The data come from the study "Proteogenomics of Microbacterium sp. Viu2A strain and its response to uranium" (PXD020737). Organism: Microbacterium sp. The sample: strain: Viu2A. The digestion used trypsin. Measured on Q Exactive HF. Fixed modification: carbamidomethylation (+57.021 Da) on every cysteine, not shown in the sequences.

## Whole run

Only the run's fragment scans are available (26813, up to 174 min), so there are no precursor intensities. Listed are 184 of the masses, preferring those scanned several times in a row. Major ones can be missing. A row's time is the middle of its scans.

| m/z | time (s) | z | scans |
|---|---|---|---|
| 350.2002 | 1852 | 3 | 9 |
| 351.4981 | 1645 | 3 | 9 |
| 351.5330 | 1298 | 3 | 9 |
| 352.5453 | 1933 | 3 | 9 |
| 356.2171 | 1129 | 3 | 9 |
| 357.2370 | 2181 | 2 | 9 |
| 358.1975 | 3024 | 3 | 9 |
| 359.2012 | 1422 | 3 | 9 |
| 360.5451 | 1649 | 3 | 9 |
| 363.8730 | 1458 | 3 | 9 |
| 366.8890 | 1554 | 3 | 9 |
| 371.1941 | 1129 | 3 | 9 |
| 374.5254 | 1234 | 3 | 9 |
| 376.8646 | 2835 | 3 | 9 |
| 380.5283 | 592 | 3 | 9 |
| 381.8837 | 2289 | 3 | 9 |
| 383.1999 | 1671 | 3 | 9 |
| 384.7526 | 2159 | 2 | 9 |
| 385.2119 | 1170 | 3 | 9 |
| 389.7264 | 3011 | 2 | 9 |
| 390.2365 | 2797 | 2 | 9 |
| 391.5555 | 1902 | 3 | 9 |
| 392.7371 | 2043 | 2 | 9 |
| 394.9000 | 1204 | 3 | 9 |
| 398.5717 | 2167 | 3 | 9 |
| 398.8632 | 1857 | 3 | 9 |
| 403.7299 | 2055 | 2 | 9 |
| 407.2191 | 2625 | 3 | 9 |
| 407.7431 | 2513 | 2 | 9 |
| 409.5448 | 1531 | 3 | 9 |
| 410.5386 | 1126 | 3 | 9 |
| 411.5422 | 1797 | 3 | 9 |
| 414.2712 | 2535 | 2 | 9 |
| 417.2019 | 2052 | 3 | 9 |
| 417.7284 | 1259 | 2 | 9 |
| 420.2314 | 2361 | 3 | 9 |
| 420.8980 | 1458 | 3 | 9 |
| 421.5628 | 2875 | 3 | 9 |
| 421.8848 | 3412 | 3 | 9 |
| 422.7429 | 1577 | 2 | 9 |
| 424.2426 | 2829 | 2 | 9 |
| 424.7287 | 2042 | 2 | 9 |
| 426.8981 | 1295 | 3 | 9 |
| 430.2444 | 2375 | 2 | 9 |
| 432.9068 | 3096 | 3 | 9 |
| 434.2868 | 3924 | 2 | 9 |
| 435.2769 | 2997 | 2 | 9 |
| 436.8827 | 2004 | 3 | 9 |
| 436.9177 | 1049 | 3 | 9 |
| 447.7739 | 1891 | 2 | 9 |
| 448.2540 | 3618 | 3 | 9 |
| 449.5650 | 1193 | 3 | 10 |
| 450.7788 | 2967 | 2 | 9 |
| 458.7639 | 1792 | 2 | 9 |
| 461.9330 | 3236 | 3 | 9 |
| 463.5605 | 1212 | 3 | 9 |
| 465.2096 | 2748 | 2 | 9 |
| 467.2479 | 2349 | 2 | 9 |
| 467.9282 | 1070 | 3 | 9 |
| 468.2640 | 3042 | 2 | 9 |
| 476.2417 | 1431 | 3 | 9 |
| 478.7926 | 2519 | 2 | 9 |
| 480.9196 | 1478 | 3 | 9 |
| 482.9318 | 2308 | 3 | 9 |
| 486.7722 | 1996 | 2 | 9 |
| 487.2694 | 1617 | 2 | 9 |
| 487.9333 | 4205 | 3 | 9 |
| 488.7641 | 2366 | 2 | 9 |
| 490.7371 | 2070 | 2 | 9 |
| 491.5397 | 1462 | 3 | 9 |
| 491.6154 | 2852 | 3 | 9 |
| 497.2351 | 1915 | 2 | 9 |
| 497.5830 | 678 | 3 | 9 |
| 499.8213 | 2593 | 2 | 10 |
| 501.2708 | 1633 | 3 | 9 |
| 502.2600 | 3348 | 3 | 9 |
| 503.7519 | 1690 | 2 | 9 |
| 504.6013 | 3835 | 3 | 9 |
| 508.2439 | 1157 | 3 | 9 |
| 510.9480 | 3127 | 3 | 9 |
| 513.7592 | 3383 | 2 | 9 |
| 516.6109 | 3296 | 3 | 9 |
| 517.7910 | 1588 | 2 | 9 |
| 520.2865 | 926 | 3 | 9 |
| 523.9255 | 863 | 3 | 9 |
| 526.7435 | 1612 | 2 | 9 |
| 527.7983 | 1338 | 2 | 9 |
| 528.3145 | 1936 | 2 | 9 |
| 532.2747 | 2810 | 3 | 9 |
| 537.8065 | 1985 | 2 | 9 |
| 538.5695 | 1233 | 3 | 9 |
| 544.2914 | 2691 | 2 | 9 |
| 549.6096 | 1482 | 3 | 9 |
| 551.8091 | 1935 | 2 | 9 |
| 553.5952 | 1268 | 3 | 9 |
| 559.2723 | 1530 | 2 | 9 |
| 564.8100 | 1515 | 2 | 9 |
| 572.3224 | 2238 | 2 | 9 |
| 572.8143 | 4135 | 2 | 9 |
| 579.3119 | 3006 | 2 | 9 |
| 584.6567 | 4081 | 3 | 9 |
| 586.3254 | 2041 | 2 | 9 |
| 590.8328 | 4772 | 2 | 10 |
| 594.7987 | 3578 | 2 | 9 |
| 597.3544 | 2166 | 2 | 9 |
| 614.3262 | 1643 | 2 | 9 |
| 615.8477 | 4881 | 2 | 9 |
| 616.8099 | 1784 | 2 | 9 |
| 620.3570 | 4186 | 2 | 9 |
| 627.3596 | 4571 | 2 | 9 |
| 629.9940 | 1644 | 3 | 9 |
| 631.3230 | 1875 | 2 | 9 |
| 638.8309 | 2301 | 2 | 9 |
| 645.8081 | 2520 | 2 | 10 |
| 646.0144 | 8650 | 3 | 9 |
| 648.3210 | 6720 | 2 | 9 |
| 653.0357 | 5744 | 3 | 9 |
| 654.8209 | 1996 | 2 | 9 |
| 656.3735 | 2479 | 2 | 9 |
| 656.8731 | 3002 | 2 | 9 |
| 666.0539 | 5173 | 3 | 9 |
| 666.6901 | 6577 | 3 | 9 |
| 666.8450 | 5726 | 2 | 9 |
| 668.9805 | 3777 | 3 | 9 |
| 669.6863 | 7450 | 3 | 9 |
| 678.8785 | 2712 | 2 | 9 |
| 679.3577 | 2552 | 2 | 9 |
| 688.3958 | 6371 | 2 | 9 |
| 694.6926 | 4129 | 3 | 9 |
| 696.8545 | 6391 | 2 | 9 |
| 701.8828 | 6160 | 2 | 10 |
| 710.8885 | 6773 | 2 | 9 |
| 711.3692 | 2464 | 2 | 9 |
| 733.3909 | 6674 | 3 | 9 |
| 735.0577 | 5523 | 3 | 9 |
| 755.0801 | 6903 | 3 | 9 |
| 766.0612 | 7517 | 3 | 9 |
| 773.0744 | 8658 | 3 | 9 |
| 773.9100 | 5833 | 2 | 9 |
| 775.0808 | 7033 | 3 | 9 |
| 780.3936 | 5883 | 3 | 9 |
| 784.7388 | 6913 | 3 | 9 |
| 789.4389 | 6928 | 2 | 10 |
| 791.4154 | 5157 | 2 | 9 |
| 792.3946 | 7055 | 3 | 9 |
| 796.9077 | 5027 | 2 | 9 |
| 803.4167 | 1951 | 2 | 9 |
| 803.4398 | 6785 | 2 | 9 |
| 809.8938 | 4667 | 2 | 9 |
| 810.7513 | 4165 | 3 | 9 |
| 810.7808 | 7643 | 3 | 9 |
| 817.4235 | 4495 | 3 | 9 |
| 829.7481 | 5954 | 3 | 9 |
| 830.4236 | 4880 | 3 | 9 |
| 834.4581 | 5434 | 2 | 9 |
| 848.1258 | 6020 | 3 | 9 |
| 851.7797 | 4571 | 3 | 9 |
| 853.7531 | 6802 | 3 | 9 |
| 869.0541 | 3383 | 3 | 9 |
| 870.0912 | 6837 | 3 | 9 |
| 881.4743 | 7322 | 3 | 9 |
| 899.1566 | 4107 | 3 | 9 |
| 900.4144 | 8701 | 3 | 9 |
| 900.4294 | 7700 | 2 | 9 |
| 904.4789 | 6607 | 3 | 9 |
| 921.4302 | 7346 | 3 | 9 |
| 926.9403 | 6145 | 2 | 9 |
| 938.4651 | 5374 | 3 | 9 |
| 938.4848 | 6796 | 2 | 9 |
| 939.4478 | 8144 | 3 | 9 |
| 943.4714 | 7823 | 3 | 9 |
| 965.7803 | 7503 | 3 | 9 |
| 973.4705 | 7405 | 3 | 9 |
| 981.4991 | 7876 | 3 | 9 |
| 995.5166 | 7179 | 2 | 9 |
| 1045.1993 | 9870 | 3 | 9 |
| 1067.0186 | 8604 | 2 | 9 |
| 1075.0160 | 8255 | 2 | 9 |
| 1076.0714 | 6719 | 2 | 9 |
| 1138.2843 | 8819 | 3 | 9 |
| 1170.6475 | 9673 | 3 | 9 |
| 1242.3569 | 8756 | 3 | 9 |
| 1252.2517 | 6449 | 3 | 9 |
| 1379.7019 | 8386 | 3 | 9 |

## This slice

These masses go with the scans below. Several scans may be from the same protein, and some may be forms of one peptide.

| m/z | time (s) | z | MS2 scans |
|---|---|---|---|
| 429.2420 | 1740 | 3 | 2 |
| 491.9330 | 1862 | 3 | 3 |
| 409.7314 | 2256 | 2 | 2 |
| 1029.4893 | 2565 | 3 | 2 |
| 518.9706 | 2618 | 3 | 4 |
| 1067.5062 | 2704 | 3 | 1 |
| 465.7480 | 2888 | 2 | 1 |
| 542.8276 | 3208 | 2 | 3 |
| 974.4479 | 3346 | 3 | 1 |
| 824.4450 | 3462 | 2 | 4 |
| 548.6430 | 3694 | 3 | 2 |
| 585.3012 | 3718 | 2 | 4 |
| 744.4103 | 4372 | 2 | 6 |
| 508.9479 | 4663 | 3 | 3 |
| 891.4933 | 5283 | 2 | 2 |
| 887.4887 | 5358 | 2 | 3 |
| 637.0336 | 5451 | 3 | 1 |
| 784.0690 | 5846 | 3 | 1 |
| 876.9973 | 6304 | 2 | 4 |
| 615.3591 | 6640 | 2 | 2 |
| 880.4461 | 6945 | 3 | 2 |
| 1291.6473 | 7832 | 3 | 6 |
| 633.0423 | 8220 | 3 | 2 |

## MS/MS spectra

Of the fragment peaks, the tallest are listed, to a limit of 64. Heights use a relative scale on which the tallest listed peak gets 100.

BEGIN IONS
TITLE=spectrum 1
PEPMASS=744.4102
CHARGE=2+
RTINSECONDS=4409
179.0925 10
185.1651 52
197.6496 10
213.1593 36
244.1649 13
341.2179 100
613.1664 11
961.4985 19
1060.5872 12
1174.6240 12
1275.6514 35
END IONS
ID: VLTGGVDASALYPPK (90%)
Source protein: Transcription termination factor Rho (rho, A0A4Y4B8I8, Microbacterium maritypicum)
Peak assignments: [(185.1651, "a2"), (213.1593, "b2"), (244.1649, "y2"), (341.2179, "y3"), (961.4985, "y9"), (1275.6514, "y13")]

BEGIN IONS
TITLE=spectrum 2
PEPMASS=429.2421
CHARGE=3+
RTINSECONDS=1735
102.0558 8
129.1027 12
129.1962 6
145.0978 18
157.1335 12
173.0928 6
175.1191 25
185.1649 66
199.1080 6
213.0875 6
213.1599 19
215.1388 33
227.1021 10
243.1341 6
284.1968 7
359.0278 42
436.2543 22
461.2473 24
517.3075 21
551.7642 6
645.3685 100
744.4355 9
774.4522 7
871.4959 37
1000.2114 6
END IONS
ID: LETAPEKLTQR (99%)
Source protein: Transcription termination factor Rho (rho, A0A4Y4B8I8, Microbacterium maritypicum)
Peak assignments: [(102.0558, "imm E"), (175.1191, "y1"), (215.1388, "a2"), (243.1341, "b2"), (436.2543, "y7++"), (517.3075, "y4"), (774.4522, "y6"), (871.4959, "y7")]

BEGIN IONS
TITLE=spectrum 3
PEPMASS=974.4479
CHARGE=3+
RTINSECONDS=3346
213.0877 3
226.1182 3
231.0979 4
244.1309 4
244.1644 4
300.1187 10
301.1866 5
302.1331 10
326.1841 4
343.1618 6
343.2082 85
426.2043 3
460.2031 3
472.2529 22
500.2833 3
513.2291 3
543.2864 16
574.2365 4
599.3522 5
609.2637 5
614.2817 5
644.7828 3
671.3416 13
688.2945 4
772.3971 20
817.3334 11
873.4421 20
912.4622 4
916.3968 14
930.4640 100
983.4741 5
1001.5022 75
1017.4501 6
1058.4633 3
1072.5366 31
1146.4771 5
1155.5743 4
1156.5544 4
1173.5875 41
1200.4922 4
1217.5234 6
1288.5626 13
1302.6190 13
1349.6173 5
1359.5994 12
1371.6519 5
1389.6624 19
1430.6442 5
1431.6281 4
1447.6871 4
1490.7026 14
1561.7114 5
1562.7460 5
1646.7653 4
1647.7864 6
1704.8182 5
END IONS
ID: SDNKENEVTEAAAATSETAAGTTQAEPAR with an M+1 precursor (90%)
Source protein: Small ribosomal subunit protein uS5 (rpsE, A0A4Y4B1K9, Microbacterium maritypicum)
Peak assignments: [(213.0877, "int(TE-H2O)"), (226.1182, "int(AAT-H2O)"), (231.0979, "int(TE)"), (244.1309, "int(AAT)"), (302.1331, "int(TEA)"), (326.1841, "y3-NH3"), (343.1618, "int(NEV)"), (343.2082, "y3"), (472.2529, "y4"), (543.2864, "y5"), (574.2365, "b5"), (609.2637, "b11++"), (644.7828, "b12++"), (671.3416, "y6"), (688.2945, "b6"), (772.3971, "y7"), (817.3334, "b7"), (873.4421, "y8"), (912.4622, "y9-H2O"), (916.3968, "b8"), (930.4640, "y9"), (983.4741, "y10-H2O"), (1001.5022, "y10"), (1017.4501, "b9"), (1072.5366, "y11"), (1146.4771, "b10"), (1155.5743, "y12-H2O"), (1156.5544, "y12-NH3"), (1173.5875, "y12"), (1200.4922, "b11-NH3"), (1217.5234, "b11"), (1288.5626, "b12"), (1302.6190, "y13"), (1359.5994, "b13"), (1371.6519, "y14-H2O"), (1389.6624, "y14"), (1430.6442, "b14"), (1490.7026, "y15")]

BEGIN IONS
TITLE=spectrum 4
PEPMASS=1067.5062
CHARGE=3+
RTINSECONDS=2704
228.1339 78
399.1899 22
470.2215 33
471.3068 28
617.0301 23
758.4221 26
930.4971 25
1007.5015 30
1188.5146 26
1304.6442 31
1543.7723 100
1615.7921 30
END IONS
ID: NLSETQNDQSAPTAEAPAASAESATESAPARK (60%) / none of these (40%)
Source protein: Transcription termination factor Rho (rho, A0A4Y4B8I8, Microbacterium maritypicum), if the peptide is right
Peak assignments: [(228.1339, "b2"), (399.1899, "int(PTAE)"), (470.2215, "int(PTAEA)"), (471.3068, "y4"), (758.4221, "y7"), (930.4971, "y9"), (1188.5146, "b11"), (1304.6442, "y13"), (1543.7723, "y16")]

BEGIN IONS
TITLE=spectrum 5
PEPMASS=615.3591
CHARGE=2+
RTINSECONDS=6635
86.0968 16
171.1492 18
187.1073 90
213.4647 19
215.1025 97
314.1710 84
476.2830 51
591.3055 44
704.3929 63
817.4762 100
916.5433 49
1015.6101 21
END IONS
ID: DVVVLLDSITR (99%)
Source protein: Transcription termination factor Rho (rho, A0A4Y4B8I8, Microbacterium maritypicum)
Peak assignments: [(86.0968, "imm L/I"), (187.1073, "a2"), (215.1025, "b2"), (314.1710, "b3"), (476.2830, "y4"), (591.3055, "y5"), (704.3929, "y6"), (817.4762, "y7"), (916.5433, "y8"), (1015.6101, "y9")]

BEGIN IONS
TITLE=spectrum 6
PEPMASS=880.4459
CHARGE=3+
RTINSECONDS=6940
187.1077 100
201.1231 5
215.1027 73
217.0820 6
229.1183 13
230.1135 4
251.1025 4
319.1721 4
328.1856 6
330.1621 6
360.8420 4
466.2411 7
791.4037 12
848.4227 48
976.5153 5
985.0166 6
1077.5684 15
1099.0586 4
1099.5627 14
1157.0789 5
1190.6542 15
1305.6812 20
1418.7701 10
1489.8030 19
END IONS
ID: DVIDTQSYEVALDLTKGPEVFGSR (99%)
Source protein: Aminopeptidase N (pepN, A0AAD4A065, Microbacterium maritypicum)
Peak assignments: [(187.1077, "a2"), (201.1231, "int(ID-CO)"), (215.1027, "b2"), (217.0820, "int(DT)"), (229.1183, "int(ID)"), (230.1135, "int(TQ)"), (251.1025, "int(SY)"), (319.1721, "y3"), (328.1856, "b3"), (466.2411, "y4"), (791.4037, "y7"), (848.4227, "y8"), (976.5153, "y9"), (1077.5684, "y10"), (1099.0586, "y20++"), (1190.6542, "y11"), (1305.6812, "y12"), (1418.7701, "y13"), (1489.8030, "y14")]

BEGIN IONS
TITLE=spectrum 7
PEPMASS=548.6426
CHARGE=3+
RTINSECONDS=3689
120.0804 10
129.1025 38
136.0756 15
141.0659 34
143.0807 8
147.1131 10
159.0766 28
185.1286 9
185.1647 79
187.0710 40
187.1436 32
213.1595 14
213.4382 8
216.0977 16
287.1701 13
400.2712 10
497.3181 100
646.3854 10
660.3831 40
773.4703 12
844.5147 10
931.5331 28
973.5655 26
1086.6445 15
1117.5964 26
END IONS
Compared with scan 1, this peptide measures about 156.10 Da heavier. Recurring here: that scan's b2. Shifted by that mass: scan 1's y2 to 400.2712 (y3 here), y3 to 497.3181 (y4 here), y9 to 1117.5964 (y10 here).
ID: VLTGGVDASALYPPKR (99%)
Source protein: Transcription termination factor Rho (rho, A0A4Y4B8I8, Microbacterium maritypicum)
Peak assignments: [(136.0756, "imm Y"), (141.0659, "int(TG-H2O)"), (159.0766, "int(TG)"), (185.1286, "int(AL)"), (185.1647, "a2"), (187.0710, "int(DA)"), (213.1595, "b2"), (216.0977, "int(TGG)"), (400.2712, "y3"), (497.3181, "y4"), (660.3831, "y5"), (773.4703, "y6"), (844.5147, "y7"), (931.5331, "y8"), (1117.5964, "y10")]

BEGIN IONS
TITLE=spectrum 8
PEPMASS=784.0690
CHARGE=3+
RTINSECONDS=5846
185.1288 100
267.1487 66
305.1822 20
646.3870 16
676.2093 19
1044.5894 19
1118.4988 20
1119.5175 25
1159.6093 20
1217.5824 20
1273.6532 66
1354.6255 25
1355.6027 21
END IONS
ID: IAVDNGITLVHVSSDYVFDGTK (60%) / none of these (40%)
Source protein: Bifunctional dTDP-4-dehydrorhamnose 3,5-epimerase family protein/NAD(P)-dependent oxidoreductase (NMQ05_11505, A0ACD4B2H5, Microbacterium maritypicum), if the peptide is right
Peak assignments: [(185.1288, "b2"), (305.1822, "y3"), (1118.4988, "y10"), (1217.5824, "y11"), (1354.6255, "y12")]

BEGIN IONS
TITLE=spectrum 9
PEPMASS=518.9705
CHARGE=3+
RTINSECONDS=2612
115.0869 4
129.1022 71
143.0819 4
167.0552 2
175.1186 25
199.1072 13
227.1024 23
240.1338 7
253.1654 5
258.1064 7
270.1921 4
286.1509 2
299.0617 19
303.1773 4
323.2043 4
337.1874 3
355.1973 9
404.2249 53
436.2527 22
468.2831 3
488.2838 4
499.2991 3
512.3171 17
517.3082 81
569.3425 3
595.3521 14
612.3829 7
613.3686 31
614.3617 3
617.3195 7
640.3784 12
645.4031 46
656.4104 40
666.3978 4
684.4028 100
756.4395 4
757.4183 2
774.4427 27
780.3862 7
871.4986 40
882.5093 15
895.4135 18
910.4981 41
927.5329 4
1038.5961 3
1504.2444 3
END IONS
Against scan 2, this peptide measures about 269.19 Da heavier. The peaks in common include scan 2's y1, y4, y6, y7 and y7++. Moved by the same mass: scan 2's b2 to 512.3171 (b4 here).
ID: LRLETAPEKLTQR (99%)
Source protein: Transcription termination factor Rho (rho, A0A4Y4B8I8, Microbacterium maritypicum)
Peak assignments: [(175.1186, "y1"), (199.1072, "int(PE-CO)"), (227.1024, "int(PE)"), (253.1654, "b2-NH3"), (270.1921, "b2"), (286.1509, "y2-NH3"), (303.1773, "y2"), (323.2043, "y5++"), (337.1874, "int(PEK-H2O)"), (355.1973, "int(PEK)"), (404.2249, "y3"), (436.2527, "y7++"), (468.2831, "int(PEKL)"), (499.2991, "y4-H2O"), (512.3171, "b4"), (517.3082, "y4"), (595.3521, "b5-H2O"), (613.3686, "b5"), (645.4031, "y5"), (656.4104, "a6"), (666.3978, "b6-H2O"), (684.4028, "b6"), (756.4395, "y6-H2O"), (757.4183, "y6-NH3"), (774.4427, "y6"), (871.4986, "y7"), (910.4981, "b8"), (1038.5961, "b9")]
Probable co-eluting peptide: AADYEEALR [z=2] - b2 143.0819, b3 258.1064, y4 488.2838, y6 780.3862, y7 895.4135

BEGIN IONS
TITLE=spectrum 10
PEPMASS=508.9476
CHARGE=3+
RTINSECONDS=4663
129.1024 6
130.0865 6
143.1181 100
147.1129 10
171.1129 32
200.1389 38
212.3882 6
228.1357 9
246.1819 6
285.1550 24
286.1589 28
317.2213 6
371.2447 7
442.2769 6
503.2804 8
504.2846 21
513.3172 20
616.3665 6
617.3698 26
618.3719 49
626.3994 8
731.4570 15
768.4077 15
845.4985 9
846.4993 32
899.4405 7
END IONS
ID: GRELSPAGMLAAVPR (90%)
Source protein: Histidinol dehydrogenase (hisD, A0AAD3X611, Microbacterium maritypicum)
Peak assignments: [(371.2447, "y3"), (442.2769, "y4"), (503.2804, "precursor-NH3+++"), (513.3172, "y5"), (626.3994, "y6"), (768.4077, "b8"), (899.4405, "b9")]

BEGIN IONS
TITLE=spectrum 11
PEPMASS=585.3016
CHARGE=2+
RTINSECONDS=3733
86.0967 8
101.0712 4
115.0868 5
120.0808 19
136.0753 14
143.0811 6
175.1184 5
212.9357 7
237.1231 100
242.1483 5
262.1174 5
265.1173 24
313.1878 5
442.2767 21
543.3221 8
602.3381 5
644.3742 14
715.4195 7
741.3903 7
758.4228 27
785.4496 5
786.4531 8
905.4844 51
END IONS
ID: TYFNTTPLGR (99%)
Source protein: Argininosuccinate synthase (argG, A0ACD4B6H0, Microbacterium maritypicum)
Peak assignments: [(86.0967, "imm L/I"), (120.0808, "imm F"), (136.0753, "imm Y"), (175.1184, "y1"), (237.1231, "a2"), (262.1174, "int(FN)"), (265.1173, "b2"), (442.2767, "y4"), (543.3221, "y5"), (644.3742, "y6"), (741.3903, "y7-NH3"), (758.4228, "y7"), (905.4844, "y8")]

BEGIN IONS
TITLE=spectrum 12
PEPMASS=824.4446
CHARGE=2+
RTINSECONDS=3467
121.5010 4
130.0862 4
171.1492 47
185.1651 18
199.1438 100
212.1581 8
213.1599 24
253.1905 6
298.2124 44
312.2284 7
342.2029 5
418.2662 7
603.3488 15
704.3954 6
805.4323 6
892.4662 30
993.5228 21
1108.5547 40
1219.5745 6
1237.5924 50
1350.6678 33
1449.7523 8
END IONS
ID: VVVLEDTSTTGQSALK (99%)
Source protein: Orotate phosphoribosyltransferase (pyrE, A0A4Y4BE23, Microbacterium maritypicum)
Peak assignments: [(130.0862, "y1-NH3"), (171.1492, "a2"), (185.1651, "int(VL-CO)"), (199.1438, "b2"), (213.1599, "int(VL)"), (298.2124, "b3"), (312.2284, "int(VVL)"), (342.2029, "int(VLE)"), (418.2662, "y4"), (603.3488, "y6"), (704.3954, "y7"), (805.4323, "y8"), (892.4662, "y9"), (993.5228, "y10"), (1108.5547, "y11"), (1219.5745, "y12-H2O"), (1237.5924, "y12"), (1350.6678, "y13"), (1449.7523, "y14")]

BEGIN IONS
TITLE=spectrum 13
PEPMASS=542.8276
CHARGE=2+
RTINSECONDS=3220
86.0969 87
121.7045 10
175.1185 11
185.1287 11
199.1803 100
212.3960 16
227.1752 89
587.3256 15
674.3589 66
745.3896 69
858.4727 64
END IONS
ID: LLLASGANAVR (99%)
Source protein: Arginine--tRNA ligase (argS, A0AAD3X4N5, Microbacterium maritypicum)
Peak assignments: [(86.0969, "imm L/I"), (175.1185, "y1"), (185.1287, "int(LA)"), (199.1803, "a2"), (227.1752, "b2"), (587.3256, "y6"), (674.3589, "y7"), (745.3896, "y8"), (858.4727, "y9")]

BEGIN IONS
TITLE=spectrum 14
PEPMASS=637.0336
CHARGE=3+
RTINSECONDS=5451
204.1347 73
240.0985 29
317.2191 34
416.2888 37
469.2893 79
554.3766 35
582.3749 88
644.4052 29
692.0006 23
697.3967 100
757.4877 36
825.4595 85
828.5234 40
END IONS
ID: RALAGLDQQQALEVVLGK (99%)
Source protein: Transcription termination factor Rho (rho, A0A4Y4B8I8, Microbacterium maritypicum)
Peak assignments: [(204.1347, "y2"), (317.2191, "y3"), (416.2888, "y4"), (469.2893, "b5"), (554.3766, "a6"), (582.3749, "b6"), (644.4052, "y6"), (697.3967, "b7"), (757.4877, "y7"), (825.4595, "b8"), (828.5234, "y8")]

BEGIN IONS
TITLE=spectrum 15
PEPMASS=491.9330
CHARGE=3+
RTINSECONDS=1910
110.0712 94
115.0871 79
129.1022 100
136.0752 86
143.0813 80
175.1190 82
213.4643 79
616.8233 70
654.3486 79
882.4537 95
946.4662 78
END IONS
ID: AAVSATRYPPEGVR (90%)
Source protein: 2,4-dihydroxyhept-2-ene-1,7-dioic acid aldolase (hpcH, A0A4Y4B6K2, Microbacterium maritypicum)
Peak assignments: [(115.0871, "a2"), (136.0752, "imm Y"), (143.0813, "b2"), (175.1190, "y1"), (616.8233, "y11++"), (654.3486, "y6")]

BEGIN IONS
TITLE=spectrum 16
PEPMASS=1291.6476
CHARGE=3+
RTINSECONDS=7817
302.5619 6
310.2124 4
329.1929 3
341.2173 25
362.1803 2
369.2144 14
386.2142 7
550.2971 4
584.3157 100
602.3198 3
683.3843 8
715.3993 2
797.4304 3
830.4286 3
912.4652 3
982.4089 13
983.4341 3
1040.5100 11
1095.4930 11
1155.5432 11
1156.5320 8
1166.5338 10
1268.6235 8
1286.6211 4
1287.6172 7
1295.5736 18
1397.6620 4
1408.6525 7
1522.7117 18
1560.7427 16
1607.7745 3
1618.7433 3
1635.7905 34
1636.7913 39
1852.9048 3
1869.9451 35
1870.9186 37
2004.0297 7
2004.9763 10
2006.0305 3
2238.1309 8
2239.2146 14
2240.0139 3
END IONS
ID: HLEGISDDDIAELNIPTGIPLVYELDENNVPTGPGR (99%)
Source protein: Phosphoglyceromutase (NMQ05_13720, A0ACD4B3T7, Microbacterium maritypicum)
Peak assignments: [(310.2124, "int(PLV)"), (329.1929, "y3"), (341.2173, "int(LNI)"), (362.1803, "b3-H2O"), (369.2144, "int(IPTG)"), (386.2142, "y4"), (550.2971, "b5"), (584.3157, "y6"), (602.3198, "int(PLVYE)"), (683.3843, "y7"), (715.3993, "int(PLVYEL)"), (797.4304, "y8"), (982.4089, "b9"), (1040.5100, "y10"), (1095.4930, "b10"), (1155.5432, "y11"), (1166.5338, "b11"), (1268.6235, "y12"), (1295.5736, "b12"), (1397.6620, "y13"), (1408.6525, "b13"), (1522.7117, "b14"), (1560.7427, "y14"), (1618.7433, "b15-NH3"), (1635.7905, "b15"), (1636.7913, "b30-NH3++"), (1852.9048, "y17-NH3"), (1869.9451, "y17"), (2238.1309, "y21")]

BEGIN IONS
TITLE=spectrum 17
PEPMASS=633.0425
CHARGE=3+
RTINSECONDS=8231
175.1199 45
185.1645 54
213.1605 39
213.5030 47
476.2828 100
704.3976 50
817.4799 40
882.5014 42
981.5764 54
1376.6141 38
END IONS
Compared with scan 5, the neutral mass is about 667.40 Da heavier. Recurring here: that scan's y4, y6 and y7. Moved by the same mass: that scan's b2 to 882.5014 (b8 here), b3 to 981.5764 (b9 here).
ID: LVELGRDVVVLLDSITR (90%)
Source protein: Transcription termination factor Rho (rho, A0A4Y4B8I8, Microbacterium maritypicum)
Peak assignments: [(175.1199, "y1"), (185.1645, "a2"), (213.1605, "b2"), (476.2828, "y4"), (704.3976, "y6"), (817.4799, "y7"), (882.5014, "b8"), (981.5764, "b9")]

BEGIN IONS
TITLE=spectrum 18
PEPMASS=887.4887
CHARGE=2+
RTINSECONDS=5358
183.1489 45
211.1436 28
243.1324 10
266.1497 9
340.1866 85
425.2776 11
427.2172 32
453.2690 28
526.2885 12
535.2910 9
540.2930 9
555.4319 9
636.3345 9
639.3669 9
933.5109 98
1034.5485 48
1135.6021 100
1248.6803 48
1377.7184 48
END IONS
ID: VSPIEITTPVTTTMGVK (90%)
Source protein: Uracil phosphoribosyltransferase (upp, A0ACD4B8R1, Microbacterium maritypicum)
Peak assignments: [(183.1489, "int(PI-CO)"), (211.1436, "int(PI)"), (243.1324, "int(IE)"), (266.1497, "b3-H2O"), (340.1866, "int(PIE)"), (427.2172, "int(SPIE)"), (453.2690, "int(PIEI)"), (526.2885, "b5"), (535.2910, "y5"), (636.3345, "y6"), (639.3669, "b6"), (933.5109, "y9"), (1034.5485, "y10"), (1135.6021, "y11"), (1248.6803, "y12"), (1377.7184, "y13")]

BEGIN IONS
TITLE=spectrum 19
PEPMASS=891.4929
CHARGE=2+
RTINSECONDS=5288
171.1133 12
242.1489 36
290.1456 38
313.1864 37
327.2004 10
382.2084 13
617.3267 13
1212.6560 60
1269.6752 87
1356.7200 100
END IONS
ID: VAAALSGPQSAIVLVDDR (90%)
Source protein: Histidinol dehydrogenase (hisD, A0AAD3X611, Microbacterium maritypicum)
Peak assignments: [(171.1133, "b2"), (242.1489, "b3"), (290.1456, "y2"), (313.1864, "b4"), (327.2004, "int(AAAL)"), (617.3267, "y5"), (1212.6560, "y11"), (1269.6752, "y12"), (1356.7200, "y13")]

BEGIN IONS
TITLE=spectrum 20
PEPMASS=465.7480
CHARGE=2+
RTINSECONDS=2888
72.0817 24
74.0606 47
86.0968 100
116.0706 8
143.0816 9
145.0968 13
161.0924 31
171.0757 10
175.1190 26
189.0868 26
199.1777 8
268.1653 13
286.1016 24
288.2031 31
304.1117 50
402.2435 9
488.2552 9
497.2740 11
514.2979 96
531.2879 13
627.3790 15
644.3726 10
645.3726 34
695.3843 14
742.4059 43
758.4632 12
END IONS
ID: TSDLPELR (99%)
Source protein: Response regulator transcription factor (NMQ05_06025, A0ACD4B9Q8, Microbacterium maritypicum)
Peak assignments: [(74.0606, "a1"), (86.0968, "imm L/I"), (161.0924, "a2"), (171.0757, "b2-H2O"), (175.1190, "y1"), (189.0868, "b2"), (286.1016, "b3-H2O"), (288.2031, "y2"), (304.1117, "b3"), (497.2740, "y4-NH3"), (514.2979, "y4"), (627.3790, "y5"), (742.4059, "y6")]

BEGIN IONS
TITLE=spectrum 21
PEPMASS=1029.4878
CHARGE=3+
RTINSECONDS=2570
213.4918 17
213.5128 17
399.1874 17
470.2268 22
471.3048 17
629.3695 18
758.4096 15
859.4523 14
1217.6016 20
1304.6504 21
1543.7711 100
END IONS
ID: LSETQNDQSAPTAEAPAASAESATESAPARK (60%) / none of these (40%)
Source protein: Transcription termination factor Rho (rho, A0A4Y4B8I8, Microbacterium maritypicum), if the peptide is right
Peak assignments: [(399.1874, "int(PTAE)"), (471.3048, "y4"), (629.3695, "y6"), (758.4096, "y7"), (859.4523, "y8"), (1217.6016, "y12"), (1304.6504, "y13"), (1543.7711, "y16")]

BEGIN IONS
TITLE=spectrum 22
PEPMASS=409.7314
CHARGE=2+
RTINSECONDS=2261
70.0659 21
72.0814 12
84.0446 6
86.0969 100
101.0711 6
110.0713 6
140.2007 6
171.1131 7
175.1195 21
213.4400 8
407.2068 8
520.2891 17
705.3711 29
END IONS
ID: IGQLTMR (99%)
Source protein: Argininosuccinate synthase (argG, A0ACD4B6H0, Microbacterium maritypicum)
Peak assignments: [(84.0446, "imm Q-NH3"), (86.0969, "imm L/I"), (101.0711, "imm Q"), (171.1131, "b2"), (175.1195, "y1"), (407.2068, "y3"), (520.2891, "y4"), (705.3711, "y6")]

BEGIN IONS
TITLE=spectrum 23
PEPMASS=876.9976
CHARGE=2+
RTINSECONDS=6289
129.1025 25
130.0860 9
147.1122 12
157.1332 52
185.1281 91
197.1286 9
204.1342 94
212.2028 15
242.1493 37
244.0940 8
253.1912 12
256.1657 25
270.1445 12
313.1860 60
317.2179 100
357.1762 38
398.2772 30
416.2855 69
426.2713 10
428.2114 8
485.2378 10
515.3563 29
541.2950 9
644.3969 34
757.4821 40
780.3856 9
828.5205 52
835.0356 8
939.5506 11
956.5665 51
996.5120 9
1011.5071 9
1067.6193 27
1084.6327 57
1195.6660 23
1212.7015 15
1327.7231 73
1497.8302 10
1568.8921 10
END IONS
Relative to scan 14, the neutral mass is about 156.10 Da lighter. The peaks in common include that scan's y2, y3, y4, y6, y7 and y8. Shifted by that mass: scan 14's b5 to 313.1860 (b4 here), b6 to 426.2713 (b5 here), b7 to 541.2950 (b6 here).
ID: ALAGLDQQQALEVVLGK (99%)
Source protein: Transcription termination factor Rho (rho, A0A4Y4B8I8, Microbacterium maritypicum)
Peak assignments: [(129.1025, "y1-H2O"), (130.0860, "y1-NH3"), (147.1122, "y1"), (157.1332, "a2"), (185.1281, "b2"), (204.1342, "y2"), (242.1493, "int(LAG)"), (244.0940, "int(DQ)"), (256.1657, "b3"), (313.1860, "b4"), (317.2179, "y3"), (357.1762, "int(LDQ)"), (398.2772, "y4-H2O"), (416.2855, "y4"), (426.2713, "b5"), (485.2378, "int(LDQQ)"), (515.3563, "y5"), (541.2950, "b6"), (644.3969, "y6"), (757.4821, "y7"), (780.3856, "b8-NH3"), (828.5205, "y8"), (939.5506, "y9-NH3"), (956.5665, "y9"), (996.5120, "b10"), (1067.6193, "y10-NH3"), (1084.6327, "y10"), (1195.6660, "y11-NH3"), (1212.7015, "y11"), (1327.7231, "y12"), (1497.8302, "y14")]

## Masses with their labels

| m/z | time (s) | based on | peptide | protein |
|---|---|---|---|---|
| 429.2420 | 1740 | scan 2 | LETAPEKLTQR | rho |
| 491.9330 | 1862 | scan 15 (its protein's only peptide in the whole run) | AAVSATRYPPEGVR | hpcH (rests on one peptide) |
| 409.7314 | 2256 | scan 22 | IGQLTMR | argG |
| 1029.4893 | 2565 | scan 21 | LSETQNDQSAPTAEAPAASAESATESAPARK (uncertain) | rho, if the peptide is right |
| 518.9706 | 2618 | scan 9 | LRLETAPEKLTQR | rho |
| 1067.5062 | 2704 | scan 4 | NLSETQNDQSAPTAEAPAASAESATESAPARK (uncertain) | rho, if the peptide is right |
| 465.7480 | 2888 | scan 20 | TSDLPELR | Response regulator transcription factor (A0ACD4B9Q8) |
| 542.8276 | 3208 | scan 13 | LLLASGANAVR | argS |
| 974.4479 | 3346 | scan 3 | SDNKENEVTEAAAATSETAAGTTQAEPAR with an M+1 precursor | rpsE |
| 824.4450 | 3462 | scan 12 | VVVLEDTSTTGQSALK | pyrE |
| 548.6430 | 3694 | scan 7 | VLTGGVDASALYPPKR | rho |
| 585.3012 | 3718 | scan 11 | TYFNTTPLGR | argG |
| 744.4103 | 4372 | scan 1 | VLTGGVDASALYPPK | rho |
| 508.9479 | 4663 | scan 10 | GRELSPAGMLAAVPR | hisD |
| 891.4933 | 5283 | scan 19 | VAAALSGPQSAIVLVDDR | hisD |
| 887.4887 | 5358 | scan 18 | VSPIEITTPVTTTMGVK | upp |
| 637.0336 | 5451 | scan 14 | RALAGLDQQQALEVVLGK | rho |
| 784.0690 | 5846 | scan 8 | IAVDNGITLVHVSSDYVFDGTK (uncertain) | Bifunctional dTDP-4-dehydrorhamnose 3,5-epimerase family protein/NAD(P)-dependent oxidoreductase (A0ACD4B2H5), if the peptide is right |
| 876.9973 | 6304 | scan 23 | ALAGLDQQQALEVVLGK | rho |
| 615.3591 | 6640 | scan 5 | DVVVLLDSITR | rho |
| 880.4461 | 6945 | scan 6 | DVIDTQSYEVALDLTKGPEVFGSR | pepN |
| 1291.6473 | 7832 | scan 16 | HLEGISDDDIAELNIPTGIPLVYELDENNVPTGPGR | Phosphoglyceromutase (A0ACD4B3T7) |
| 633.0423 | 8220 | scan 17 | LVELGRDVVVLLDSITR | rho |

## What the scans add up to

- Scans 1, 2, 5, 7, 9, 14, 17 and 23: 8 peptides of Transcription termination factor Rho (rho, A0A4Y4B8I8, Microbacterium maritypicum). These scans cover residues 349-361, 454-470, 485-500 and 586-603 of its 636 residues. Scans 4 and 21 may belong here too.
- Scans 10 and 19: 2 peptides of Histidinol dehydrogenase (hisD, A0AAD3X611, Microbacterium maritypicum). These scans cover residues 8-22 and 301-318 of its 434 residues.
- Scans 11 and 22: 2 peptides of Argininosuccinate synthase (argG, A0ACD4B6H0, Microbacterium maritypicum). These scans cover residues 98-107 and 403-409 of its 481 residues.